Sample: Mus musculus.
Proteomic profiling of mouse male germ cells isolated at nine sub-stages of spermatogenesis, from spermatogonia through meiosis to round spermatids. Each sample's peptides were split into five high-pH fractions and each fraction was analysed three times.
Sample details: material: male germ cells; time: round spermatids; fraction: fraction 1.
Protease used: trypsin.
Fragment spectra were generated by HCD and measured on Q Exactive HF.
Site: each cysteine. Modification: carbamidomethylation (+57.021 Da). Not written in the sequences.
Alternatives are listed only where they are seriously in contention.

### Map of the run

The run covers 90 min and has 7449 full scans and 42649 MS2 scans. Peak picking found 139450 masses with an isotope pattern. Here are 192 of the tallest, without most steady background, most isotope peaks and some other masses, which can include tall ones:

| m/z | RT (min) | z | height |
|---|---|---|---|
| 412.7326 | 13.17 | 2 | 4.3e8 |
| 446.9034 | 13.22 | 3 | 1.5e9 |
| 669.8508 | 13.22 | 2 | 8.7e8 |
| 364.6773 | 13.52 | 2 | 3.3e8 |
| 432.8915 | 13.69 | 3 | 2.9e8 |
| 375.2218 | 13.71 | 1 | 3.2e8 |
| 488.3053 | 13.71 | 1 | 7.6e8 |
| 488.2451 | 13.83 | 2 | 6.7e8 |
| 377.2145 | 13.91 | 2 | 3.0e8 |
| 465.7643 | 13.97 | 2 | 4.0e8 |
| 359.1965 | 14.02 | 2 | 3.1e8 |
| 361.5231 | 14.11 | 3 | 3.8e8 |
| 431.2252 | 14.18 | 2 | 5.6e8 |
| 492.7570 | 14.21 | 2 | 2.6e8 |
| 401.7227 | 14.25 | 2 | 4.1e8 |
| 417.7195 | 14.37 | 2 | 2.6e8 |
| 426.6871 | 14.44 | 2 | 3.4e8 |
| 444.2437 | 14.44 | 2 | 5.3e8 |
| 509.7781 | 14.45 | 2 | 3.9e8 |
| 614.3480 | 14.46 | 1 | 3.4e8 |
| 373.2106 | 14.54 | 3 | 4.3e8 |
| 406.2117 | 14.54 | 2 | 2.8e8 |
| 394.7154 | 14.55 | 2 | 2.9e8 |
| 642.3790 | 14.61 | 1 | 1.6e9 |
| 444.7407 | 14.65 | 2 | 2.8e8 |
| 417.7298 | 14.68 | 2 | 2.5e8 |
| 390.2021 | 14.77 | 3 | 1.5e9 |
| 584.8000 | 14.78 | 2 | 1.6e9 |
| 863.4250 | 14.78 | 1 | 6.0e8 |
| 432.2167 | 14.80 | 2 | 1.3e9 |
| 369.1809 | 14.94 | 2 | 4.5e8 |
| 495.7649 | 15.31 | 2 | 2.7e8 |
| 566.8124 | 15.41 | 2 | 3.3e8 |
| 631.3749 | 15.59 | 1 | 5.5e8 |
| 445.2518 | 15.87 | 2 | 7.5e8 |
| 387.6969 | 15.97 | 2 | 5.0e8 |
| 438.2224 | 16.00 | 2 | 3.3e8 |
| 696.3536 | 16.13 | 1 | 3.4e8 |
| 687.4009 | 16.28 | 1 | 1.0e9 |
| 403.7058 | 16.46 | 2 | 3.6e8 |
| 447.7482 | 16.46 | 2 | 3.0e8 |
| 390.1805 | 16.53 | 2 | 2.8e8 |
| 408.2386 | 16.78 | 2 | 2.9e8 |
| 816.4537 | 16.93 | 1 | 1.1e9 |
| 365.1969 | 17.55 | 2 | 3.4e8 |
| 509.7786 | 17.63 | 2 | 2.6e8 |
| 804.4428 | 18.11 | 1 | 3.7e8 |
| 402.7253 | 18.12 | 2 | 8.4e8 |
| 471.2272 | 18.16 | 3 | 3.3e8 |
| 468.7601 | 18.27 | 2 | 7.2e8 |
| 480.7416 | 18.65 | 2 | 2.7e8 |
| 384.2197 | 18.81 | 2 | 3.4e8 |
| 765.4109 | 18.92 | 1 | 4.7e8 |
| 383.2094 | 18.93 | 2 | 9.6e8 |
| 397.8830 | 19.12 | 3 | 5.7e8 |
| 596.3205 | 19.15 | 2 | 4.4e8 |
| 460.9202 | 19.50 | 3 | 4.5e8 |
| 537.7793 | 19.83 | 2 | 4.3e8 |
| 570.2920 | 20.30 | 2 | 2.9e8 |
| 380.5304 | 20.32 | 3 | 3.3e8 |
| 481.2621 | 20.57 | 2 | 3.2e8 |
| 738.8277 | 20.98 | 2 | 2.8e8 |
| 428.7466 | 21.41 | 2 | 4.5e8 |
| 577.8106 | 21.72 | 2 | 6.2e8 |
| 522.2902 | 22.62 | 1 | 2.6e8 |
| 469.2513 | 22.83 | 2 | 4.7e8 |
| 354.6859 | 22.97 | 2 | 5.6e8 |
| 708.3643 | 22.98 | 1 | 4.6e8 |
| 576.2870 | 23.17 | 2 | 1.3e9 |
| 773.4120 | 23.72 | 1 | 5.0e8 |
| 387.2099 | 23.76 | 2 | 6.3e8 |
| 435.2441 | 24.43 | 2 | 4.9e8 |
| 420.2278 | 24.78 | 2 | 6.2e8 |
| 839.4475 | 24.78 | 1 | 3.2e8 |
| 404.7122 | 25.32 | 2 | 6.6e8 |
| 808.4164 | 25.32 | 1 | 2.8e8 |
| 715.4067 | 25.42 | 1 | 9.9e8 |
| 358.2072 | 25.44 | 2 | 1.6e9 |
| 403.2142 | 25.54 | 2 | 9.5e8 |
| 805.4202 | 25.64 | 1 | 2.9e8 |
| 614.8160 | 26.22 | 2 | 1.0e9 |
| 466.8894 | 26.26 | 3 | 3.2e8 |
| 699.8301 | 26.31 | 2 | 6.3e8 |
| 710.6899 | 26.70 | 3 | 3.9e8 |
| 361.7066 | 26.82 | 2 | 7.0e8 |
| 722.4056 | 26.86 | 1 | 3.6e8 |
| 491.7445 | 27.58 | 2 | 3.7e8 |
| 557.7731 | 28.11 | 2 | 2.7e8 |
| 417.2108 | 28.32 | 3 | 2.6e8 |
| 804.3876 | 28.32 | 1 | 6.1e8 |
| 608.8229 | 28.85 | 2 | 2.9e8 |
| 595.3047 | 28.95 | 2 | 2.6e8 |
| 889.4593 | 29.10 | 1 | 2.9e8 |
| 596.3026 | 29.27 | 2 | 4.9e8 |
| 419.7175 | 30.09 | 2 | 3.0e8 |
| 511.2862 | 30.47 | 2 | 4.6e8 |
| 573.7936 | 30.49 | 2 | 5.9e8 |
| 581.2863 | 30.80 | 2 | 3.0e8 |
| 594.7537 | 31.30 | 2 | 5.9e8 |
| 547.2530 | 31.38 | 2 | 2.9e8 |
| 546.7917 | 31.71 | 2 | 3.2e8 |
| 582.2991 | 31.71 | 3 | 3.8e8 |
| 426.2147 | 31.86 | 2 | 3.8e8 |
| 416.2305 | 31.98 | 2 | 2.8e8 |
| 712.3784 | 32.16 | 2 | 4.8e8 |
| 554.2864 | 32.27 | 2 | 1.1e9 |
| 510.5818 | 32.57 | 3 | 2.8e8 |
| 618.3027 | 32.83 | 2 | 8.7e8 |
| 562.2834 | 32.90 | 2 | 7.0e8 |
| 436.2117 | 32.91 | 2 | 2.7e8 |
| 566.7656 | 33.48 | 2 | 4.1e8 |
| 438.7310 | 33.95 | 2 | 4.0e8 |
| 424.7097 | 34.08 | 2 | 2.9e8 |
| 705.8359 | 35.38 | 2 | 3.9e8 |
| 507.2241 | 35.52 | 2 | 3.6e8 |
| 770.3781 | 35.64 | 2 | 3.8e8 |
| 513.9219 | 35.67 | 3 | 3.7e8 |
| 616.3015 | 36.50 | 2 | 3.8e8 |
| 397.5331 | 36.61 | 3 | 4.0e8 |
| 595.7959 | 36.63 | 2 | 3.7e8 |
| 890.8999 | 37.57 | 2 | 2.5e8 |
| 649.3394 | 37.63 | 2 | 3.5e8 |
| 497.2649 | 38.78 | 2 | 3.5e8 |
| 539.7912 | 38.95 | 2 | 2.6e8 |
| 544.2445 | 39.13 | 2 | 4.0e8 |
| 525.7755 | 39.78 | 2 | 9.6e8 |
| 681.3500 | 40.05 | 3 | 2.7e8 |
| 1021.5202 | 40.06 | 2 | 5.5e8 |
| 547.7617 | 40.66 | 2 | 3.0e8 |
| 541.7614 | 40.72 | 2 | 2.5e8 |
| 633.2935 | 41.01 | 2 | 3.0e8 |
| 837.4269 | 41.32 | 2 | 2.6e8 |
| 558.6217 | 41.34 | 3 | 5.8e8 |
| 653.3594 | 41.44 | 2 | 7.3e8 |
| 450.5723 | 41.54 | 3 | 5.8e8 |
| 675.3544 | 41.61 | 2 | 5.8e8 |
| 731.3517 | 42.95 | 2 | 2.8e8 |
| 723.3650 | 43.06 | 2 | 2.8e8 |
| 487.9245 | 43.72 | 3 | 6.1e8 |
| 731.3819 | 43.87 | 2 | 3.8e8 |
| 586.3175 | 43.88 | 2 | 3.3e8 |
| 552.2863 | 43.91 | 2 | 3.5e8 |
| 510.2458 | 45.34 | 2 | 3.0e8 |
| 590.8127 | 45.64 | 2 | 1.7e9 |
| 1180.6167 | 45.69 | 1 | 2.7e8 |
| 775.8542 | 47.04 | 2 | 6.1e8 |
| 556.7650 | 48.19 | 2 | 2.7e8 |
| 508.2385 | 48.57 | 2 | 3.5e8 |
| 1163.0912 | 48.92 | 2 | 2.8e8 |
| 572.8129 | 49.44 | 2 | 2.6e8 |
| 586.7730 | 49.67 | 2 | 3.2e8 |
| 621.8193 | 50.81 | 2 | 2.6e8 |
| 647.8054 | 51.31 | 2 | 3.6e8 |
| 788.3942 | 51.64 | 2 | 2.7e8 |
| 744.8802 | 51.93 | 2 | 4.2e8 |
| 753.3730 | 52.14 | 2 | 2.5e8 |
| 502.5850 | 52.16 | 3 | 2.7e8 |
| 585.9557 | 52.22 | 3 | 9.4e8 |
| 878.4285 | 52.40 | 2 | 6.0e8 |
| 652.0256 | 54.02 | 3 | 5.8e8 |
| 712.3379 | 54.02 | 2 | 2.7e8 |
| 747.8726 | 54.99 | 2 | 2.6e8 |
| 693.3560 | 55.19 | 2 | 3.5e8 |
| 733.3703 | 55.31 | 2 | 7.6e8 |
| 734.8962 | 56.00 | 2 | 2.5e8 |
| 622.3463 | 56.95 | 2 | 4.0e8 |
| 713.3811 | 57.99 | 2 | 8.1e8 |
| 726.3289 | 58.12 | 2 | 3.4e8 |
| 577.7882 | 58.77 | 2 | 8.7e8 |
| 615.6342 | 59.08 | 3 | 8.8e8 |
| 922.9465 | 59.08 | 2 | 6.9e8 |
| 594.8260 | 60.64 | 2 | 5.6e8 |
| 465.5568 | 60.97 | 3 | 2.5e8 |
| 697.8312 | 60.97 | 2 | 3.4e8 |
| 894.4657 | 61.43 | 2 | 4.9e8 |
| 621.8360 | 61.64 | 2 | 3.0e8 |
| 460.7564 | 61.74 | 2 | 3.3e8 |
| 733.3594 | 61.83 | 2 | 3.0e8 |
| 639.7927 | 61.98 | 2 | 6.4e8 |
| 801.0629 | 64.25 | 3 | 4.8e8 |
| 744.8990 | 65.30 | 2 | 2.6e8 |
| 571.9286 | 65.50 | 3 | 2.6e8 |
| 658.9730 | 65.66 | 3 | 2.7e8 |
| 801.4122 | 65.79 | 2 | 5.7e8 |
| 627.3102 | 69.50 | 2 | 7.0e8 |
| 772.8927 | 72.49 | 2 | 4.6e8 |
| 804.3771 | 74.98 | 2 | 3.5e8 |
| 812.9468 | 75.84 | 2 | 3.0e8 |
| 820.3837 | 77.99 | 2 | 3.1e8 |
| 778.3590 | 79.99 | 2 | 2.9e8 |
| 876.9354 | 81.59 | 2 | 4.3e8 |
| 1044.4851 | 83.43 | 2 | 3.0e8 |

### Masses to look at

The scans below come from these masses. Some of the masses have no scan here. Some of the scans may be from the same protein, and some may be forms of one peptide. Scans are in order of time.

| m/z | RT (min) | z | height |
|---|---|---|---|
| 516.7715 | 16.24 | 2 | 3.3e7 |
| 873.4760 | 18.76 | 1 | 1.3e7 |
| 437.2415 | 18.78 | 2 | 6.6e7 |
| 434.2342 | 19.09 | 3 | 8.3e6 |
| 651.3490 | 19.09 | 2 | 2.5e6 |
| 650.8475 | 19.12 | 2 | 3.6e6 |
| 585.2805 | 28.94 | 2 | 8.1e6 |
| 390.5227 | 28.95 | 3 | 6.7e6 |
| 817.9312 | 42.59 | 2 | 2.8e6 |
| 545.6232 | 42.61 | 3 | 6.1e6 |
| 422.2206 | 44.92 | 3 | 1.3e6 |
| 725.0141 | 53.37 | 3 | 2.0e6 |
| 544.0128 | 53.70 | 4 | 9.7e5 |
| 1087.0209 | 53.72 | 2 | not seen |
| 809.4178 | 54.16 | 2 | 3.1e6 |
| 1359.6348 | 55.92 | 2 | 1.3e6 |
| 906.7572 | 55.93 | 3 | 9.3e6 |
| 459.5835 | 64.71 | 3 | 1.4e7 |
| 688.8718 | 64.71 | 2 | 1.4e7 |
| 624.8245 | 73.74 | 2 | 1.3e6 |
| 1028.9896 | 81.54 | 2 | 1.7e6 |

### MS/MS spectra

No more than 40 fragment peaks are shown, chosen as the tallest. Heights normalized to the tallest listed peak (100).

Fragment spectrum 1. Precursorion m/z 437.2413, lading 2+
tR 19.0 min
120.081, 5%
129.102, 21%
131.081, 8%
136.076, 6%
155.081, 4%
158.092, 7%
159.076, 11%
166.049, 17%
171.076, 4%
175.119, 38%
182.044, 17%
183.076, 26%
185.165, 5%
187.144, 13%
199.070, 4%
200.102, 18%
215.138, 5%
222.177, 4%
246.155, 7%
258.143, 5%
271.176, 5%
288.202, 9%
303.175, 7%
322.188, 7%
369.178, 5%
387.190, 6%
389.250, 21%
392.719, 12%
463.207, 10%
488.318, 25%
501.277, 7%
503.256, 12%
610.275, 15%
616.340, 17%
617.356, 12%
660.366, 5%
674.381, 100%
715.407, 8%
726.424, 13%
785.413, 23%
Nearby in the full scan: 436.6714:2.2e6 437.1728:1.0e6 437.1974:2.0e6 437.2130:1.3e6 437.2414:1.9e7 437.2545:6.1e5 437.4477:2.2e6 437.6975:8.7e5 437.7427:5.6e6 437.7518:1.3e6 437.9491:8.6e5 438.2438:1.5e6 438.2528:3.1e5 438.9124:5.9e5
First choice: AQGEVTIR (prob. 0.99)
Source protein: Cytoplasmic dynein 2 heavy chain 1 (Dync2h1, Q45VK7)
Fragment assignments: 674.381 (y_6), 175.119 (y_1), 183.076 (b_2-NH3), 488.318 (y_4), 785.413 (y_7-NH3), 389.250 (y_3), 200.102 (b_2), 187.144 (internal TI-CO), 617.356 (y_5), 392.719 (y_7-H2O++), 288.202 (y_2), 158.092 (y_1-NH3), 271.176 (y_2-NH3), 215.138 (internal TI)

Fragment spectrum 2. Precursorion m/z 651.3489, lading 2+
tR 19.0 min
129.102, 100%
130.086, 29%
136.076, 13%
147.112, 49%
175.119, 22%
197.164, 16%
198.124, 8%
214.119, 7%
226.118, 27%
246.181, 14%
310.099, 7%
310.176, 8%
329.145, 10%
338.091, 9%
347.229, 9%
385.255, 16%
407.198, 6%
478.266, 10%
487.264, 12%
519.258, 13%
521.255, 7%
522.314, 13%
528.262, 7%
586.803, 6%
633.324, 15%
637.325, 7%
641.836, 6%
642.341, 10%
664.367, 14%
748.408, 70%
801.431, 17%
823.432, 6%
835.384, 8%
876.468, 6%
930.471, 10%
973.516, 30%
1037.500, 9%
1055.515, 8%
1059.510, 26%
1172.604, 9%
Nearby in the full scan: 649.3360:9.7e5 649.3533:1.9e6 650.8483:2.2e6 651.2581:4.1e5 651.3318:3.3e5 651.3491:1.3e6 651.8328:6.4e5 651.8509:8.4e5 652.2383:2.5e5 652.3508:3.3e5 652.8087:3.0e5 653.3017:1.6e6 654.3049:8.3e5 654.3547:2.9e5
First choice: KIEEHSVMTVK with an M+1 precursor (prob. 0.99)
Source protein: Cytoplasmic dynein 2 heavy chain 1 (Dync2h1, Q45VK7)
Fragment assignments: 129.102 (y_1-H2O), 147.112 (y_1), 130.086 (y_1-NH3), 1059.510 (y_9), 801.431 (y_7), 664.367 (y_6), 246.181 (y_2), 519.258 (b_9-H2O++), 478.266 (y_4), 642.341 (p-NH3++), 930.471 (y_8), 347.229 (y_3), 1037.500 (b_9-H2O), 1172.604 (y_10), 1055.515 (b_9), 637.325 (b_5), 528.262 (b_9++), 521.255 (y_9-H2O++), 641.836 (p-H2O++), 823.432 (b_7), 586.803 (y_10++)

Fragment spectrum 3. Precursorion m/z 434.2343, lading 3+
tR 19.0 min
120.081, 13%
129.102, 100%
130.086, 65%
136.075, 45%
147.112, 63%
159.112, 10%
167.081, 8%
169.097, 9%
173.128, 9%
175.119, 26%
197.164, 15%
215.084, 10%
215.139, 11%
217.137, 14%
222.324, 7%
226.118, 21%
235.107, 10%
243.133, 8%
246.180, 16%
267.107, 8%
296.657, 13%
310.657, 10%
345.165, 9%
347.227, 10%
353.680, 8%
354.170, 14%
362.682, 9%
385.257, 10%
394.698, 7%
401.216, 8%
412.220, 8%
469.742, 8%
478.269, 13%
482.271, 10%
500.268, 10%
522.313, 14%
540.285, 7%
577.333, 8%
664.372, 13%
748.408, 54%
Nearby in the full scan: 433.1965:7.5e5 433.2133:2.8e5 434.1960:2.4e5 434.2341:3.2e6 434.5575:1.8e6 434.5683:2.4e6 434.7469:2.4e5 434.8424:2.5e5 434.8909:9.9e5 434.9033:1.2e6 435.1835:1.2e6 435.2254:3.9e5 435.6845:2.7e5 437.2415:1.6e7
First choice: KIEEHSVMTVK (prob. 0.99)
Source protein: Cytoplasmic dynein 2 heavy chain 1 (Dync2h1, Q45VK7)
Fragment assignments: 129.102 (y_1-H2O), 130.086 (y_1-NH3), 147.112 (y_1), 246.180 (y_2), 354.170 (b_6-NH3++), 478.269 (y_4), 664.372 (y_6), 310.657 (b_5-NH3++), 500.268 (b_4), 347.227 (y_3), 362.682 (b_6++), 401.216 (y_7++), 577.333 (y_5), 353.680 (b_6-H2O++), 412.220 (b_7++)

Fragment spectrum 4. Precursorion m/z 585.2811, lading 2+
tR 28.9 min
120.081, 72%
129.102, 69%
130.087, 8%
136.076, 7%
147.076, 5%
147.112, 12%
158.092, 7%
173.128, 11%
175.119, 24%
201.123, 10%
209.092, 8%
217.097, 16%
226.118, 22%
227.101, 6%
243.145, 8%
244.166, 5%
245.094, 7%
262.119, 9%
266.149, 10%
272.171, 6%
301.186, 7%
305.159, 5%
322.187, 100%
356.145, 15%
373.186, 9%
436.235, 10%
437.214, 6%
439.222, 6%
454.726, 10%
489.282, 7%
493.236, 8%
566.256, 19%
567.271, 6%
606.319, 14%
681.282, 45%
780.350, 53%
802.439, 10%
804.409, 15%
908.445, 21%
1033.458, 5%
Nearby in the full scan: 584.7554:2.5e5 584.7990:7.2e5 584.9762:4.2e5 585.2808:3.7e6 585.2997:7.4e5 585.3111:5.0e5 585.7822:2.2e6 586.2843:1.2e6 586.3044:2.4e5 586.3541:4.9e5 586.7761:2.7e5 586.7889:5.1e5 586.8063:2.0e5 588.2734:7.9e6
First choice: FNKVDEDFR (prob. 0.99)
Source protein: Cytoplasmic dynein 2 heavy chain 1 (Dync2h1, Q45VK7)
Fragment assignments: 322.187 (y_2), 120.081 (imm(F)), 780.350 (y_6), 681.282 (y_5), 175.119 (y_1), 908.445 (y_7), 566.256 (y_4), 454.726 (y_7++), 262.119 (b_2), 373.186 (b_3-NH3), 243.145 (internal NK), 245.094 (b_2-NH3), 489.282 (b_4), 158.092 (y_1-NH3), 437.214 (y_3), 305.159 (y_2-NH3)

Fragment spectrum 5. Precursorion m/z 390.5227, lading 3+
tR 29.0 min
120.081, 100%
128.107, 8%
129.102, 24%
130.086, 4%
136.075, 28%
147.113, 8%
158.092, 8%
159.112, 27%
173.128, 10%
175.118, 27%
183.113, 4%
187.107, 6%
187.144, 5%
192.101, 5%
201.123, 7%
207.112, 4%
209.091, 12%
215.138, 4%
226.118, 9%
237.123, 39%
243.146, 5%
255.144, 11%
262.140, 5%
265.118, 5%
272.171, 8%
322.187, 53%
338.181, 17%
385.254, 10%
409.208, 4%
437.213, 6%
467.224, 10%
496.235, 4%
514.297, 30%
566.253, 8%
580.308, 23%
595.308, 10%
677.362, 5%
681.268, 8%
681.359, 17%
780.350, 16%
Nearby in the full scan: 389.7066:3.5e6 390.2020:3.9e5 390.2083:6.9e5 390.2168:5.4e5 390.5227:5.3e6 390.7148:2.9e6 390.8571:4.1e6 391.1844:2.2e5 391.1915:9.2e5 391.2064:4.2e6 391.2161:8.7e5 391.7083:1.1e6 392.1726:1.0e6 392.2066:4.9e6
The same neutral mass as scan 4, in a different charge state and at about the same time. Recurring here: that scan's y_1, y_2, y_3, y_4 and y_6.
First choice: FNKVDEDFR (prob. 0.99)
Source protein: Cytoplasmic dynein 2 heavy chain 1 (Dync2h1, Q45VK7)
Fragment assignments: 120.081 (imm(F)), 322.187 (y_2), 175.118 (y_1), 780.350 (y_6), 158.092 (y_1-NH3), 566.253 (y_4), 437.213 (y_3)

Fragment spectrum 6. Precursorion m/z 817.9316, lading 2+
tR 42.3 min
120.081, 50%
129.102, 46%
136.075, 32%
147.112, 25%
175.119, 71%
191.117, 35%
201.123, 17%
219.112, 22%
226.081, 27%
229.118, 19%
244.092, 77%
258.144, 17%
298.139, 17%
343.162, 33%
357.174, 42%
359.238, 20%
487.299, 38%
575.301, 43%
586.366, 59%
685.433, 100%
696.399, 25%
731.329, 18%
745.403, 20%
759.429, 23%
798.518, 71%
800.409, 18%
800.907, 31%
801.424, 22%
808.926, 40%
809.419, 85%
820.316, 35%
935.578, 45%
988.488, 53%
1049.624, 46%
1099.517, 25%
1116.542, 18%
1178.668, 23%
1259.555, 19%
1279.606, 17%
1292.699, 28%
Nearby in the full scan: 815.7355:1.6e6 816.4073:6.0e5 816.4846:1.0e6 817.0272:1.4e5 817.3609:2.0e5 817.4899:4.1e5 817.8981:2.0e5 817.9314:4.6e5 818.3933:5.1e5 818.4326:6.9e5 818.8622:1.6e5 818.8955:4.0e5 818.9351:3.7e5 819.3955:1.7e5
First choice: QDVNENHIVVQALR (prob. 0.99)
Source protein: Cytoplasmic dynein 2 heavy chain 1 (Dync2h1, Q45VK7)
Fragment assignments: 685.433 (y_6), 809.419 (p-NH3++), 244.092 (b_2), 175.119 (y_1), 798.518 (y_7), 586.366 (y_5), 1049.624 (y_9), 935.578 (y_8), 808.926 (p-H2O++), 487.299 (y_4), 820.316 (b_7-NH3), 343.162 (b_3), 1292.699 (y_11), 226.081 (b_2-H2O), 696.399 (y_12++), 1178.668 (y_10), 359.238 (y_3), 745.403 (y_13-NH3++)

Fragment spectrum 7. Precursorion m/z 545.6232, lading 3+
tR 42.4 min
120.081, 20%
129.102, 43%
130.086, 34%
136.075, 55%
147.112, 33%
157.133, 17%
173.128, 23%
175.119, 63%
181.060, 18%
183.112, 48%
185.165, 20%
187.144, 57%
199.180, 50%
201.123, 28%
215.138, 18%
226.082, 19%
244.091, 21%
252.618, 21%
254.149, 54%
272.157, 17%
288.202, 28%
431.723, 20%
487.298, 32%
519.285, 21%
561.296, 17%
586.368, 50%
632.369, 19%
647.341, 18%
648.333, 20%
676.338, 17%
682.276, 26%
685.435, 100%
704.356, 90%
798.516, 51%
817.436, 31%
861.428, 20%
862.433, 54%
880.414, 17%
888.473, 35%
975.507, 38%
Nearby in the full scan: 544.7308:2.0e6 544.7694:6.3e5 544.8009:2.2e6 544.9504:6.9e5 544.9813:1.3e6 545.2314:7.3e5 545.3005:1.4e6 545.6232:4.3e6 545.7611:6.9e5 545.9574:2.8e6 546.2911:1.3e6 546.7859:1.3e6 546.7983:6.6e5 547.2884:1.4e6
Same neutral mass as scan 6, at another charge and at about the same time. Shared peaks include scan 6's b_2, y_1, y_4, y_5, y_6 and y_7.
First choice: QDVNENHIVVQALR (prob. 0.99)
Source protein: Cytoplasmic dynein 2 heavy chain 1 (Dync2h1, Q45VK7)
Fragment assignments: 685.435 (y_6), 175.119 (y_1), 798.516 (y_7), 586.368 (y_5), 487.298 (y_4), 288.202 (y_2), 682.276 (b_6-H2O), 244.091 (b_2), 226.082 (b_2-H2O)

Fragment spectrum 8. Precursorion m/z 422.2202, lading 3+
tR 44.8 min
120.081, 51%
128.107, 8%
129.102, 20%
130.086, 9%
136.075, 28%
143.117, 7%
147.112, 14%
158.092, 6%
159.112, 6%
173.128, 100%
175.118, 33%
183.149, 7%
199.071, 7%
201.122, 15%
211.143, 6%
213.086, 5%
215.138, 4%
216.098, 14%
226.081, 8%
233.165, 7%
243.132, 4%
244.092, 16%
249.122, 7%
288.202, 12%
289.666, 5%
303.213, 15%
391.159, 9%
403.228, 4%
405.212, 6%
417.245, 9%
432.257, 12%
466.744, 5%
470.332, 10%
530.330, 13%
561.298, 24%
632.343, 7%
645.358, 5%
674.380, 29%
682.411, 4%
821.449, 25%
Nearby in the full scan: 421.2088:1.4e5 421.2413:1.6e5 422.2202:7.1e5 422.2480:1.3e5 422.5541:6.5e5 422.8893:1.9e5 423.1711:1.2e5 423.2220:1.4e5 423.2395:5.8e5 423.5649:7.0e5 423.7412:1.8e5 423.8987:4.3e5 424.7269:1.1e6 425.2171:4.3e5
First choice: SLNEFLEEKR (prob. 0.99)
Source protein: Cytoplasmic dynein 2 heavy chain 1 (Dync2h1, Q45VK7)
Fragment assignments: 173.128 (a_2), 120.081 (imm(F)), 175.118 (y_1), 674.380 (y_5), 821.449 (y_6), 561.298 (y_4), 244.092 (internal NE), 303.213 (y_2), 201.122 (b_2), 216.098 (internal NE-CO), 432.257 (y_3), 391.159 (internal NEF), 226.081 (internal NE-H2O), 158.092 (y_1-NH3), 466.744 (y_7-H2O++), 215.138 (internal LE-CO), 243.132 (internal LE)

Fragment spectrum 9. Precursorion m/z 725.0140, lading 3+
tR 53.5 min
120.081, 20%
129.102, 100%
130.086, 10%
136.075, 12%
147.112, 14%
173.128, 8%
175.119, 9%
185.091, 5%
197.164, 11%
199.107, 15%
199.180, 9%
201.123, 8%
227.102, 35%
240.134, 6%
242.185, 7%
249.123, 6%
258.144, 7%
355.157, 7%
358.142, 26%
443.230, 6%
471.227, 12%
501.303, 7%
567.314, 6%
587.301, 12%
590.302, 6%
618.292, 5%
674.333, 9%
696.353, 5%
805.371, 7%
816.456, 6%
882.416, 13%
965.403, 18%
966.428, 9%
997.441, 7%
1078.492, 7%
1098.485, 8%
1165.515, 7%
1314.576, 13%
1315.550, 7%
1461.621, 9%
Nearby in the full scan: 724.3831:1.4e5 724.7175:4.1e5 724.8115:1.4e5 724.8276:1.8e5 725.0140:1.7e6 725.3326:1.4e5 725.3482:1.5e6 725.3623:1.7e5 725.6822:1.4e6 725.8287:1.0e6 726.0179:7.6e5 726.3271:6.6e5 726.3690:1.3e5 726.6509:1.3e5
First choice: KIPEMLFSETDGEEKYEK (prob. 0.99)
Source protein: Cytoplasmic dynein 2 heavy chain 1 (Dync2h1, Q45VK7)
Fragment assignments: 129.102 (y_1-H2O), 358.142 (internal PEM), 120.081 (imm(F)), 147.112 (y_1), 1314.576 (y_11), 882.416 (y_7), 471.227 (internal IPEM), 136.075 (imm(Y)), 130.086 (y_1-NH3), 1461.621 (y_12), 966.428 (y_16++), 1098.485 (y_9), 997.441 (y_8), 242.185 (b_2), 258.144 (y_2-H2O), 567.314 (y_4), 696.353 (y_5), 618.292 (internal PEMLF)
Likely co-fragmented peptide: GDLSLCMSPDEVK, 2+, precursor 725.83. Ions: 587.301 (y_5), 674.333 (y_6), 805.371 (y_7), 965.403 (y_8), 1078.492 (y_9), 1165.515 (y_10)

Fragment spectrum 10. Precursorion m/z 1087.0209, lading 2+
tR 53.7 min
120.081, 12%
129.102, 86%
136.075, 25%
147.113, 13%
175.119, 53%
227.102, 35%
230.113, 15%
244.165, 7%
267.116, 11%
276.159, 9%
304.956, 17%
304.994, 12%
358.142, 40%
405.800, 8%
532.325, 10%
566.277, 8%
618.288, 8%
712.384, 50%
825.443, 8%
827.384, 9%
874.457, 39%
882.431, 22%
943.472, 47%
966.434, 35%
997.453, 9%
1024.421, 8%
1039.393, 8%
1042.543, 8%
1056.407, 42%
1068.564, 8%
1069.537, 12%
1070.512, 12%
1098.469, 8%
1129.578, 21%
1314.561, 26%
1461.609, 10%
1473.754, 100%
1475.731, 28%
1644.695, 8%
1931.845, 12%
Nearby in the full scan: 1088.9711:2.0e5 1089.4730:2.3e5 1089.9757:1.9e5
The same neutral mass as scan 9, at another charge and at about the same time. Shared peaks include scan 9's y_1, y_7, y_8, y_11, y_12 and y_16++.
First choice: KIPEMLFSETDGEEKYEK (prob. 0.90)
Source protein: Cytoplasmic dynein 2 heavy chain 1 (Dync2h1, Q45VK7)
Fragment assignments: 129.102 (y_1-H2O), 966.434 (y_16++), 1314.561 (y_11), 136.075 (imm(Y)), 882.431 (y_7), 147.113 (y_1), 120.081 (imm(F)), 1931.845 (y_16), 1461.609 (y_12), 276.159 (y_2), 997.453 (y_8)

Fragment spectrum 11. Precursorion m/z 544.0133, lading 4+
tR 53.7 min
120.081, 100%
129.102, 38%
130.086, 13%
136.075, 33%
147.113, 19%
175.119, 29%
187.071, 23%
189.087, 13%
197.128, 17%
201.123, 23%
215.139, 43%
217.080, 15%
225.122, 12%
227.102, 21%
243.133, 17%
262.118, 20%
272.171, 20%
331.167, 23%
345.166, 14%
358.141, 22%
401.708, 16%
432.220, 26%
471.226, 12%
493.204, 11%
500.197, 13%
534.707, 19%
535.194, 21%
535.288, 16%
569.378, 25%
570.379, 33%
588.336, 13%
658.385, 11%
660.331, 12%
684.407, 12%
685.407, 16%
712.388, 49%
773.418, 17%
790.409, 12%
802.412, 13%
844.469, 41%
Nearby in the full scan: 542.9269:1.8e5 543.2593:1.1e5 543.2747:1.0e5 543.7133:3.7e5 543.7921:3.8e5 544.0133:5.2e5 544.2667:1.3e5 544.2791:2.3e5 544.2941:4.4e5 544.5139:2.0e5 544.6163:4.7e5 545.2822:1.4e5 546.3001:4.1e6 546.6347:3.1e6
First choice: none found

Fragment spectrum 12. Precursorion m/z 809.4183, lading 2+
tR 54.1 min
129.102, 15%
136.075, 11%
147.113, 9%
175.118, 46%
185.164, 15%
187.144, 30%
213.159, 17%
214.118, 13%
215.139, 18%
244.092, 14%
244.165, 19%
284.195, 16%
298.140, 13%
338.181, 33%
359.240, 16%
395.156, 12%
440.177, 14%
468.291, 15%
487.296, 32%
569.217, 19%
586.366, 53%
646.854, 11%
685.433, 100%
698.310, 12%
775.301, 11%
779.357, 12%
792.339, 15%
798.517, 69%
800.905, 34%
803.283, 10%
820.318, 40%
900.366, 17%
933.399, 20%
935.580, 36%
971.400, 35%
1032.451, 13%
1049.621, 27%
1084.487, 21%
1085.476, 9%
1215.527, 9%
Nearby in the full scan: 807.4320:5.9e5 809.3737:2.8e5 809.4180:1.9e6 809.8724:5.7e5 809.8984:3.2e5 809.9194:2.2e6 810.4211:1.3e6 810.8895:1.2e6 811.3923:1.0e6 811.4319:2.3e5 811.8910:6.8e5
Against scan 7, the neutral mass is about 17.03 Da lighter. Shared peaks include scan 7's y_1, y_4, y_5, y_6 and y_7.
First choice: [Gln->pyro-Glu]-QDVNENHIVVQALR (prob. 0.99)
Source protein: Cytoplasmic dynein 2 heavy chain 1 (Dync2h1, Q45VK7)
Fragment assignments: 685.433 (y_6), 798.517 (y_7), 586.366 (y_5), 175.118 (y_1), 820.318 (b_7), 935.580 (y_8), 800.905 (p-NH3++), 487.296 (y_4), 1049.621 (y_9), 933.399 (b_8), 569.217 (b_5), 213.159 (internal IV), 359.240 (y_3), 185.164 (internal IV-CO), 468.291 (y_8++), 244.092 (internal NE), 440.177 (b_4), 298.140 (a_3), 214.118 (internal VN), 646.854 (y_11++)

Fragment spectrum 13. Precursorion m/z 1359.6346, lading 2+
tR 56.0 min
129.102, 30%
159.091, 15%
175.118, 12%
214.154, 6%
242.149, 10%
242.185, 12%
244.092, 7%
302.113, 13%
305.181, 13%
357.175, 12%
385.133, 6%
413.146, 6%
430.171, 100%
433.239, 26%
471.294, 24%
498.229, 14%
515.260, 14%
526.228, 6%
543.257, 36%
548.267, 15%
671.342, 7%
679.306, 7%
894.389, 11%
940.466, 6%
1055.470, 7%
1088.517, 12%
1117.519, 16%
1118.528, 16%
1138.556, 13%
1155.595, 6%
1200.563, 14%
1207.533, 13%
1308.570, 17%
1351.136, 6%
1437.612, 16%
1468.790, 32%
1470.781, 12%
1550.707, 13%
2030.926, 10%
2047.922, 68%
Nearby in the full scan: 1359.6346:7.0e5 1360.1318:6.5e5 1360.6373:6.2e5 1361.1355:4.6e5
First choice: WDQLKPGDDIIETGQQNTMDQSAK (prob. 0.99)
Source protein: Cytoplasmic dynein 2 heavy chain 1 (Dync2h1, Q45VK7)
Fragment assignments: 430.171 (b_3), 2047.922 (y_19), 543.257 (b_4), 129.102 (y_1-H2O), 433.239 (y_4), 1308.570 (y_12), 1437.612 (y_13), 159.091 (imm(W)), 548.267 (y_5), 1200.563 (y_22-NH3++), 515.260 (a_4), 305.181 (y_3), 1207.533 (y_11), 302.113 (b_2), 1550.707 (y_14), 357.175 (internal DQL), 242.185 (internal LK), 1088.517 (y_20++), 894.389 (y_8), 242.149 (internal QL), 679.306 (y_6), 671.342 (b_5), 244.092 (internal DQ), 1055.470 (b_9), 526.228 (b_4-NH3), 413.146 (b_3-NH3), 385.133 (internal PGDD), 214.154 (internal QL-CO), 1351.136 (p-NH3++)

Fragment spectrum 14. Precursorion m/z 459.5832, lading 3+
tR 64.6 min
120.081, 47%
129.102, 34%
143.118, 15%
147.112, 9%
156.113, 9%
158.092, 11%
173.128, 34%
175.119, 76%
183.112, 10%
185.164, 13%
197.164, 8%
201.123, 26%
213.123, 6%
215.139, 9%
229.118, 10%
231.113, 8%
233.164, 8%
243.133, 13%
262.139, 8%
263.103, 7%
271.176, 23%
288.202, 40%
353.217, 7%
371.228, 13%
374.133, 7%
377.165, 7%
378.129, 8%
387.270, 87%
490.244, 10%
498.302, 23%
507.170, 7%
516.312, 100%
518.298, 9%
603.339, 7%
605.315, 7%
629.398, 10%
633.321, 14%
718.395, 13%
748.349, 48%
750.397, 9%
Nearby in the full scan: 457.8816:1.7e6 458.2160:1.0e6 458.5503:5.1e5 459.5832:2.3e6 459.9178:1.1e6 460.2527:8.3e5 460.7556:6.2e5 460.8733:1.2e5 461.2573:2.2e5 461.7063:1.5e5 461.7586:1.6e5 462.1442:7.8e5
First choice: KIEFDDLEVIR (prob. 0.99)
Source protein: Cytoplasmic dynein 2 heavy chain 1 (Dync2h1, Q45VK7)
Fragment assignments: 516.312 (y_4), 387.270 (y_3), 175.119 (y_1), 748.349 (b_6), 120.081 (imm(F)), 288.202 (y_2), 201.123 (internal DL-CO), 498.302 (y_4-H2O), 271.176 (y_2-NH3), 633.321 (b_5), 243.133 (internal IE), 371.228 (b_3), 158.092 (y_1-NH3), 229.118 (internal DL), 629.398 (y_5), 215.139 (internal IE-CO), 518.298 (b_4), 378.129 (internal FDD), 353.217 (b_3-H2O), 507.170 (internal EFDD), 263.103 (internal FD)

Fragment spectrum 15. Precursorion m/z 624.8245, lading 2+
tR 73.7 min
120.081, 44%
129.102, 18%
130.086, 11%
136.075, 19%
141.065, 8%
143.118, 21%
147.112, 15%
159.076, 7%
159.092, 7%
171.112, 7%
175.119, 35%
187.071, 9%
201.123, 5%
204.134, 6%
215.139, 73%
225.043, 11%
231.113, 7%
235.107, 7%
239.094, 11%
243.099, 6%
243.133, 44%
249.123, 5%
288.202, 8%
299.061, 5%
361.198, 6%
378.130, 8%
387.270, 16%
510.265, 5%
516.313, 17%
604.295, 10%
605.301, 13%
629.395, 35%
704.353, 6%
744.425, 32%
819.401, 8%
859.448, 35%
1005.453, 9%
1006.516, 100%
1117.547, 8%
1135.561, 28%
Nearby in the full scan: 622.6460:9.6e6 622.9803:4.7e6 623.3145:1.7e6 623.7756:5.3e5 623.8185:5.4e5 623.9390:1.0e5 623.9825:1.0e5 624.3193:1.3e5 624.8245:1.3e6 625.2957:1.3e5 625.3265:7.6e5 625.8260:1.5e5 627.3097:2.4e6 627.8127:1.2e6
Compared with scan 14, this peptide measures about 128.09 Da lighter. Recurring here: that scan's y_1, y_2, y_3, y_4 and y_5. Moved by the same mass: that scan's b_3 to 243.133 (b_2 here).
First choice: IEFDDLEVIR (prob. 0.99)
Source protein: Cytoplasmic dynein 2 heavy chain 1 (Dync2h1, Q45VK7)
Fragment assignments: 1006.516 (y_8), 215.139 (a_2), 120.081 (imm(F)), 243.133 (b_2), 859.448 (y_7), 175.119 (y_1), 629.395 (y_5), 744.425 (y_6), 1135.561 (y_9), 516.313 (y_4), 387.270 (y_3), 378.130 (internal FDD), 1117.547 (y_9-H2O), 288.202 (y_2)

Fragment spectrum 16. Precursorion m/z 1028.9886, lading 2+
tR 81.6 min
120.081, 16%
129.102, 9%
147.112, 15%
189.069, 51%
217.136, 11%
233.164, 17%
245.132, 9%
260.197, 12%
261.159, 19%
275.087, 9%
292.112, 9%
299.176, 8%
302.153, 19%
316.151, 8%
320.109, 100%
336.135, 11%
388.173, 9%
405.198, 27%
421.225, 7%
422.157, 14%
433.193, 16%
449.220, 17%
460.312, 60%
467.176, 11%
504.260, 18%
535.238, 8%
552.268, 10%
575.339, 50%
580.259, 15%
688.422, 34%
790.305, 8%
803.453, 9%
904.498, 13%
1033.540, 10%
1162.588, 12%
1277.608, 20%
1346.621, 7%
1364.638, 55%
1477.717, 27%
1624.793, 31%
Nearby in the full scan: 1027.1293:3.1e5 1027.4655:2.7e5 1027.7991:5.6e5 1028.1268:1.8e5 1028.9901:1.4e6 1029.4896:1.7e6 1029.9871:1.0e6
First choice: MGMIFLSDEETDLN[Deamidated]SLIK (prob. 0.99)
Source protein: Cytoplasmic dynein 2 heavy chain 1 (Dync2h1, Q45VK7)
Fragment assignments: 320.109 (b_3), 460.312 (y_4), 1364.638 (y_12), 189.069 (b_2), 575.339 (y_5), 688.422 (y_6), 1624.793 (y_14), 405.198 (a_4), 1477.717 (y_13), 1277.608 (y_11), 302.153 (internal GMI), 261.159 (internal IF), 449.220 (internal GMIF), 233.164 (internal IF-CO), 433.193 (b_4), 120.081 (imm(F)), 147.112 (y_1), 580.259 (b_5), 904.498 (y_8), 1162.588 (y_10), 260.197 (y_2), 217.136 (internal MI-CO), 1033.540 (y_9), 552.268 (a_5), 245.132 (internal MI), 292.112 (a_3), 803.453 (y_7), 129.102 (y_1-H2O), 316.151 (internal LSD), 1346.621 (y_12-H2O)

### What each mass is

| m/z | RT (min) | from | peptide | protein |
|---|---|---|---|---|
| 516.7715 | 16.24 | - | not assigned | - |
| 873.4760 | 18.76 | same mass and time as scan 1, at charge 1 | AQGEVTIR | Dync2h1 |
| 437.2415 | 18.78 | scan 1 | AQGEVTIR | Dync2h1 |
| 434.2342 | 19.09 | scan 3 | KIEEHSVMTVK | Dync2h1 |
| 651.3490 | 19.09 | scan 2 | KIEEHSVMTVK with an M+1 precursor | Dync2h1 |
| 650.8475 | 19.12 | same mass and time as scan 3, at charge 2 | KIEEHSVMTVK | Dync2h1 |
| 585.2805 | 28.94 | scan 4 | FNKVDEDFR | Dync2h1 |
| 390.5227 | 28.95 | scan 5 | FNKVDEDFR | Dync2h1 |
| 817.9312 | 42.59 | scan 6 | QDVNENHIVVQALR | Dync2h1 |
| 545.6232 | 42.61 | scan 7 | QDVNENHIVVQALR | Dync2h1 |
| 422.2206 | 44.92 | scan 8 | SLNEFLEEKR | Dync2h1 |
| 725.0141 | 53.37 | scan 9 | KIPEMLFSETDGEEKYEK | Dync2h1 |
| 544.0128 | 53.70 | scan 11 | not assigned | - |
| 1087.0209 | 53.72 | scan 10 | KIPEMLFSETDGEEKYEK | Dync2h1 |
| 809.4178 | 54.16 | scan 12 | [Gln->pyro-Glu]-QDVNENHIVVQALR | Dync2h1 |
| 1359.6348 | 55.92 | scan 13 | WDQLKPGDDIIETGQQNTMDQSAK | Dync2h1 |
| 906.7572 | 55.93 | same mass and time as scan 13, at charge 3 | WDQLKPGDDIIETGQQNTMDQSAK | Dync2h1 |
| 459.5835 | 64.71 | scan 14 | KIEFDDLEVIR | Dync2h1 |
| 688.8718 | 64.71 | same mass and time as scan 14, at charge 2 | KIEFDDLEVIR | Dync2h1 |
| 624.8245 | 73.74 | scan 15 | IEFDDLEVIR | Dync2h1 |
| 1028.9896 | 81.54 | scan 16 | MGMIFLSDEETDLN[Deamidated]SLIK | Dync2h1 |

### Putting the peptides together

- Scans 1, 2, 3, 4, 5, 6, 7, 8, 9, 10, 12, 13, 14, 15 and 16: 10 peptides of Cytoplasmic dynein 2 heavy chain 1 (Dync2h1, Q45VK7). These scans cover residues 1058-1081, 1087-1097, 1172-1182, 1254-1261, 1368-1376, 1414-1423, 1890-1903, 2110-2127 and 2818-2835 of its 4306 residues.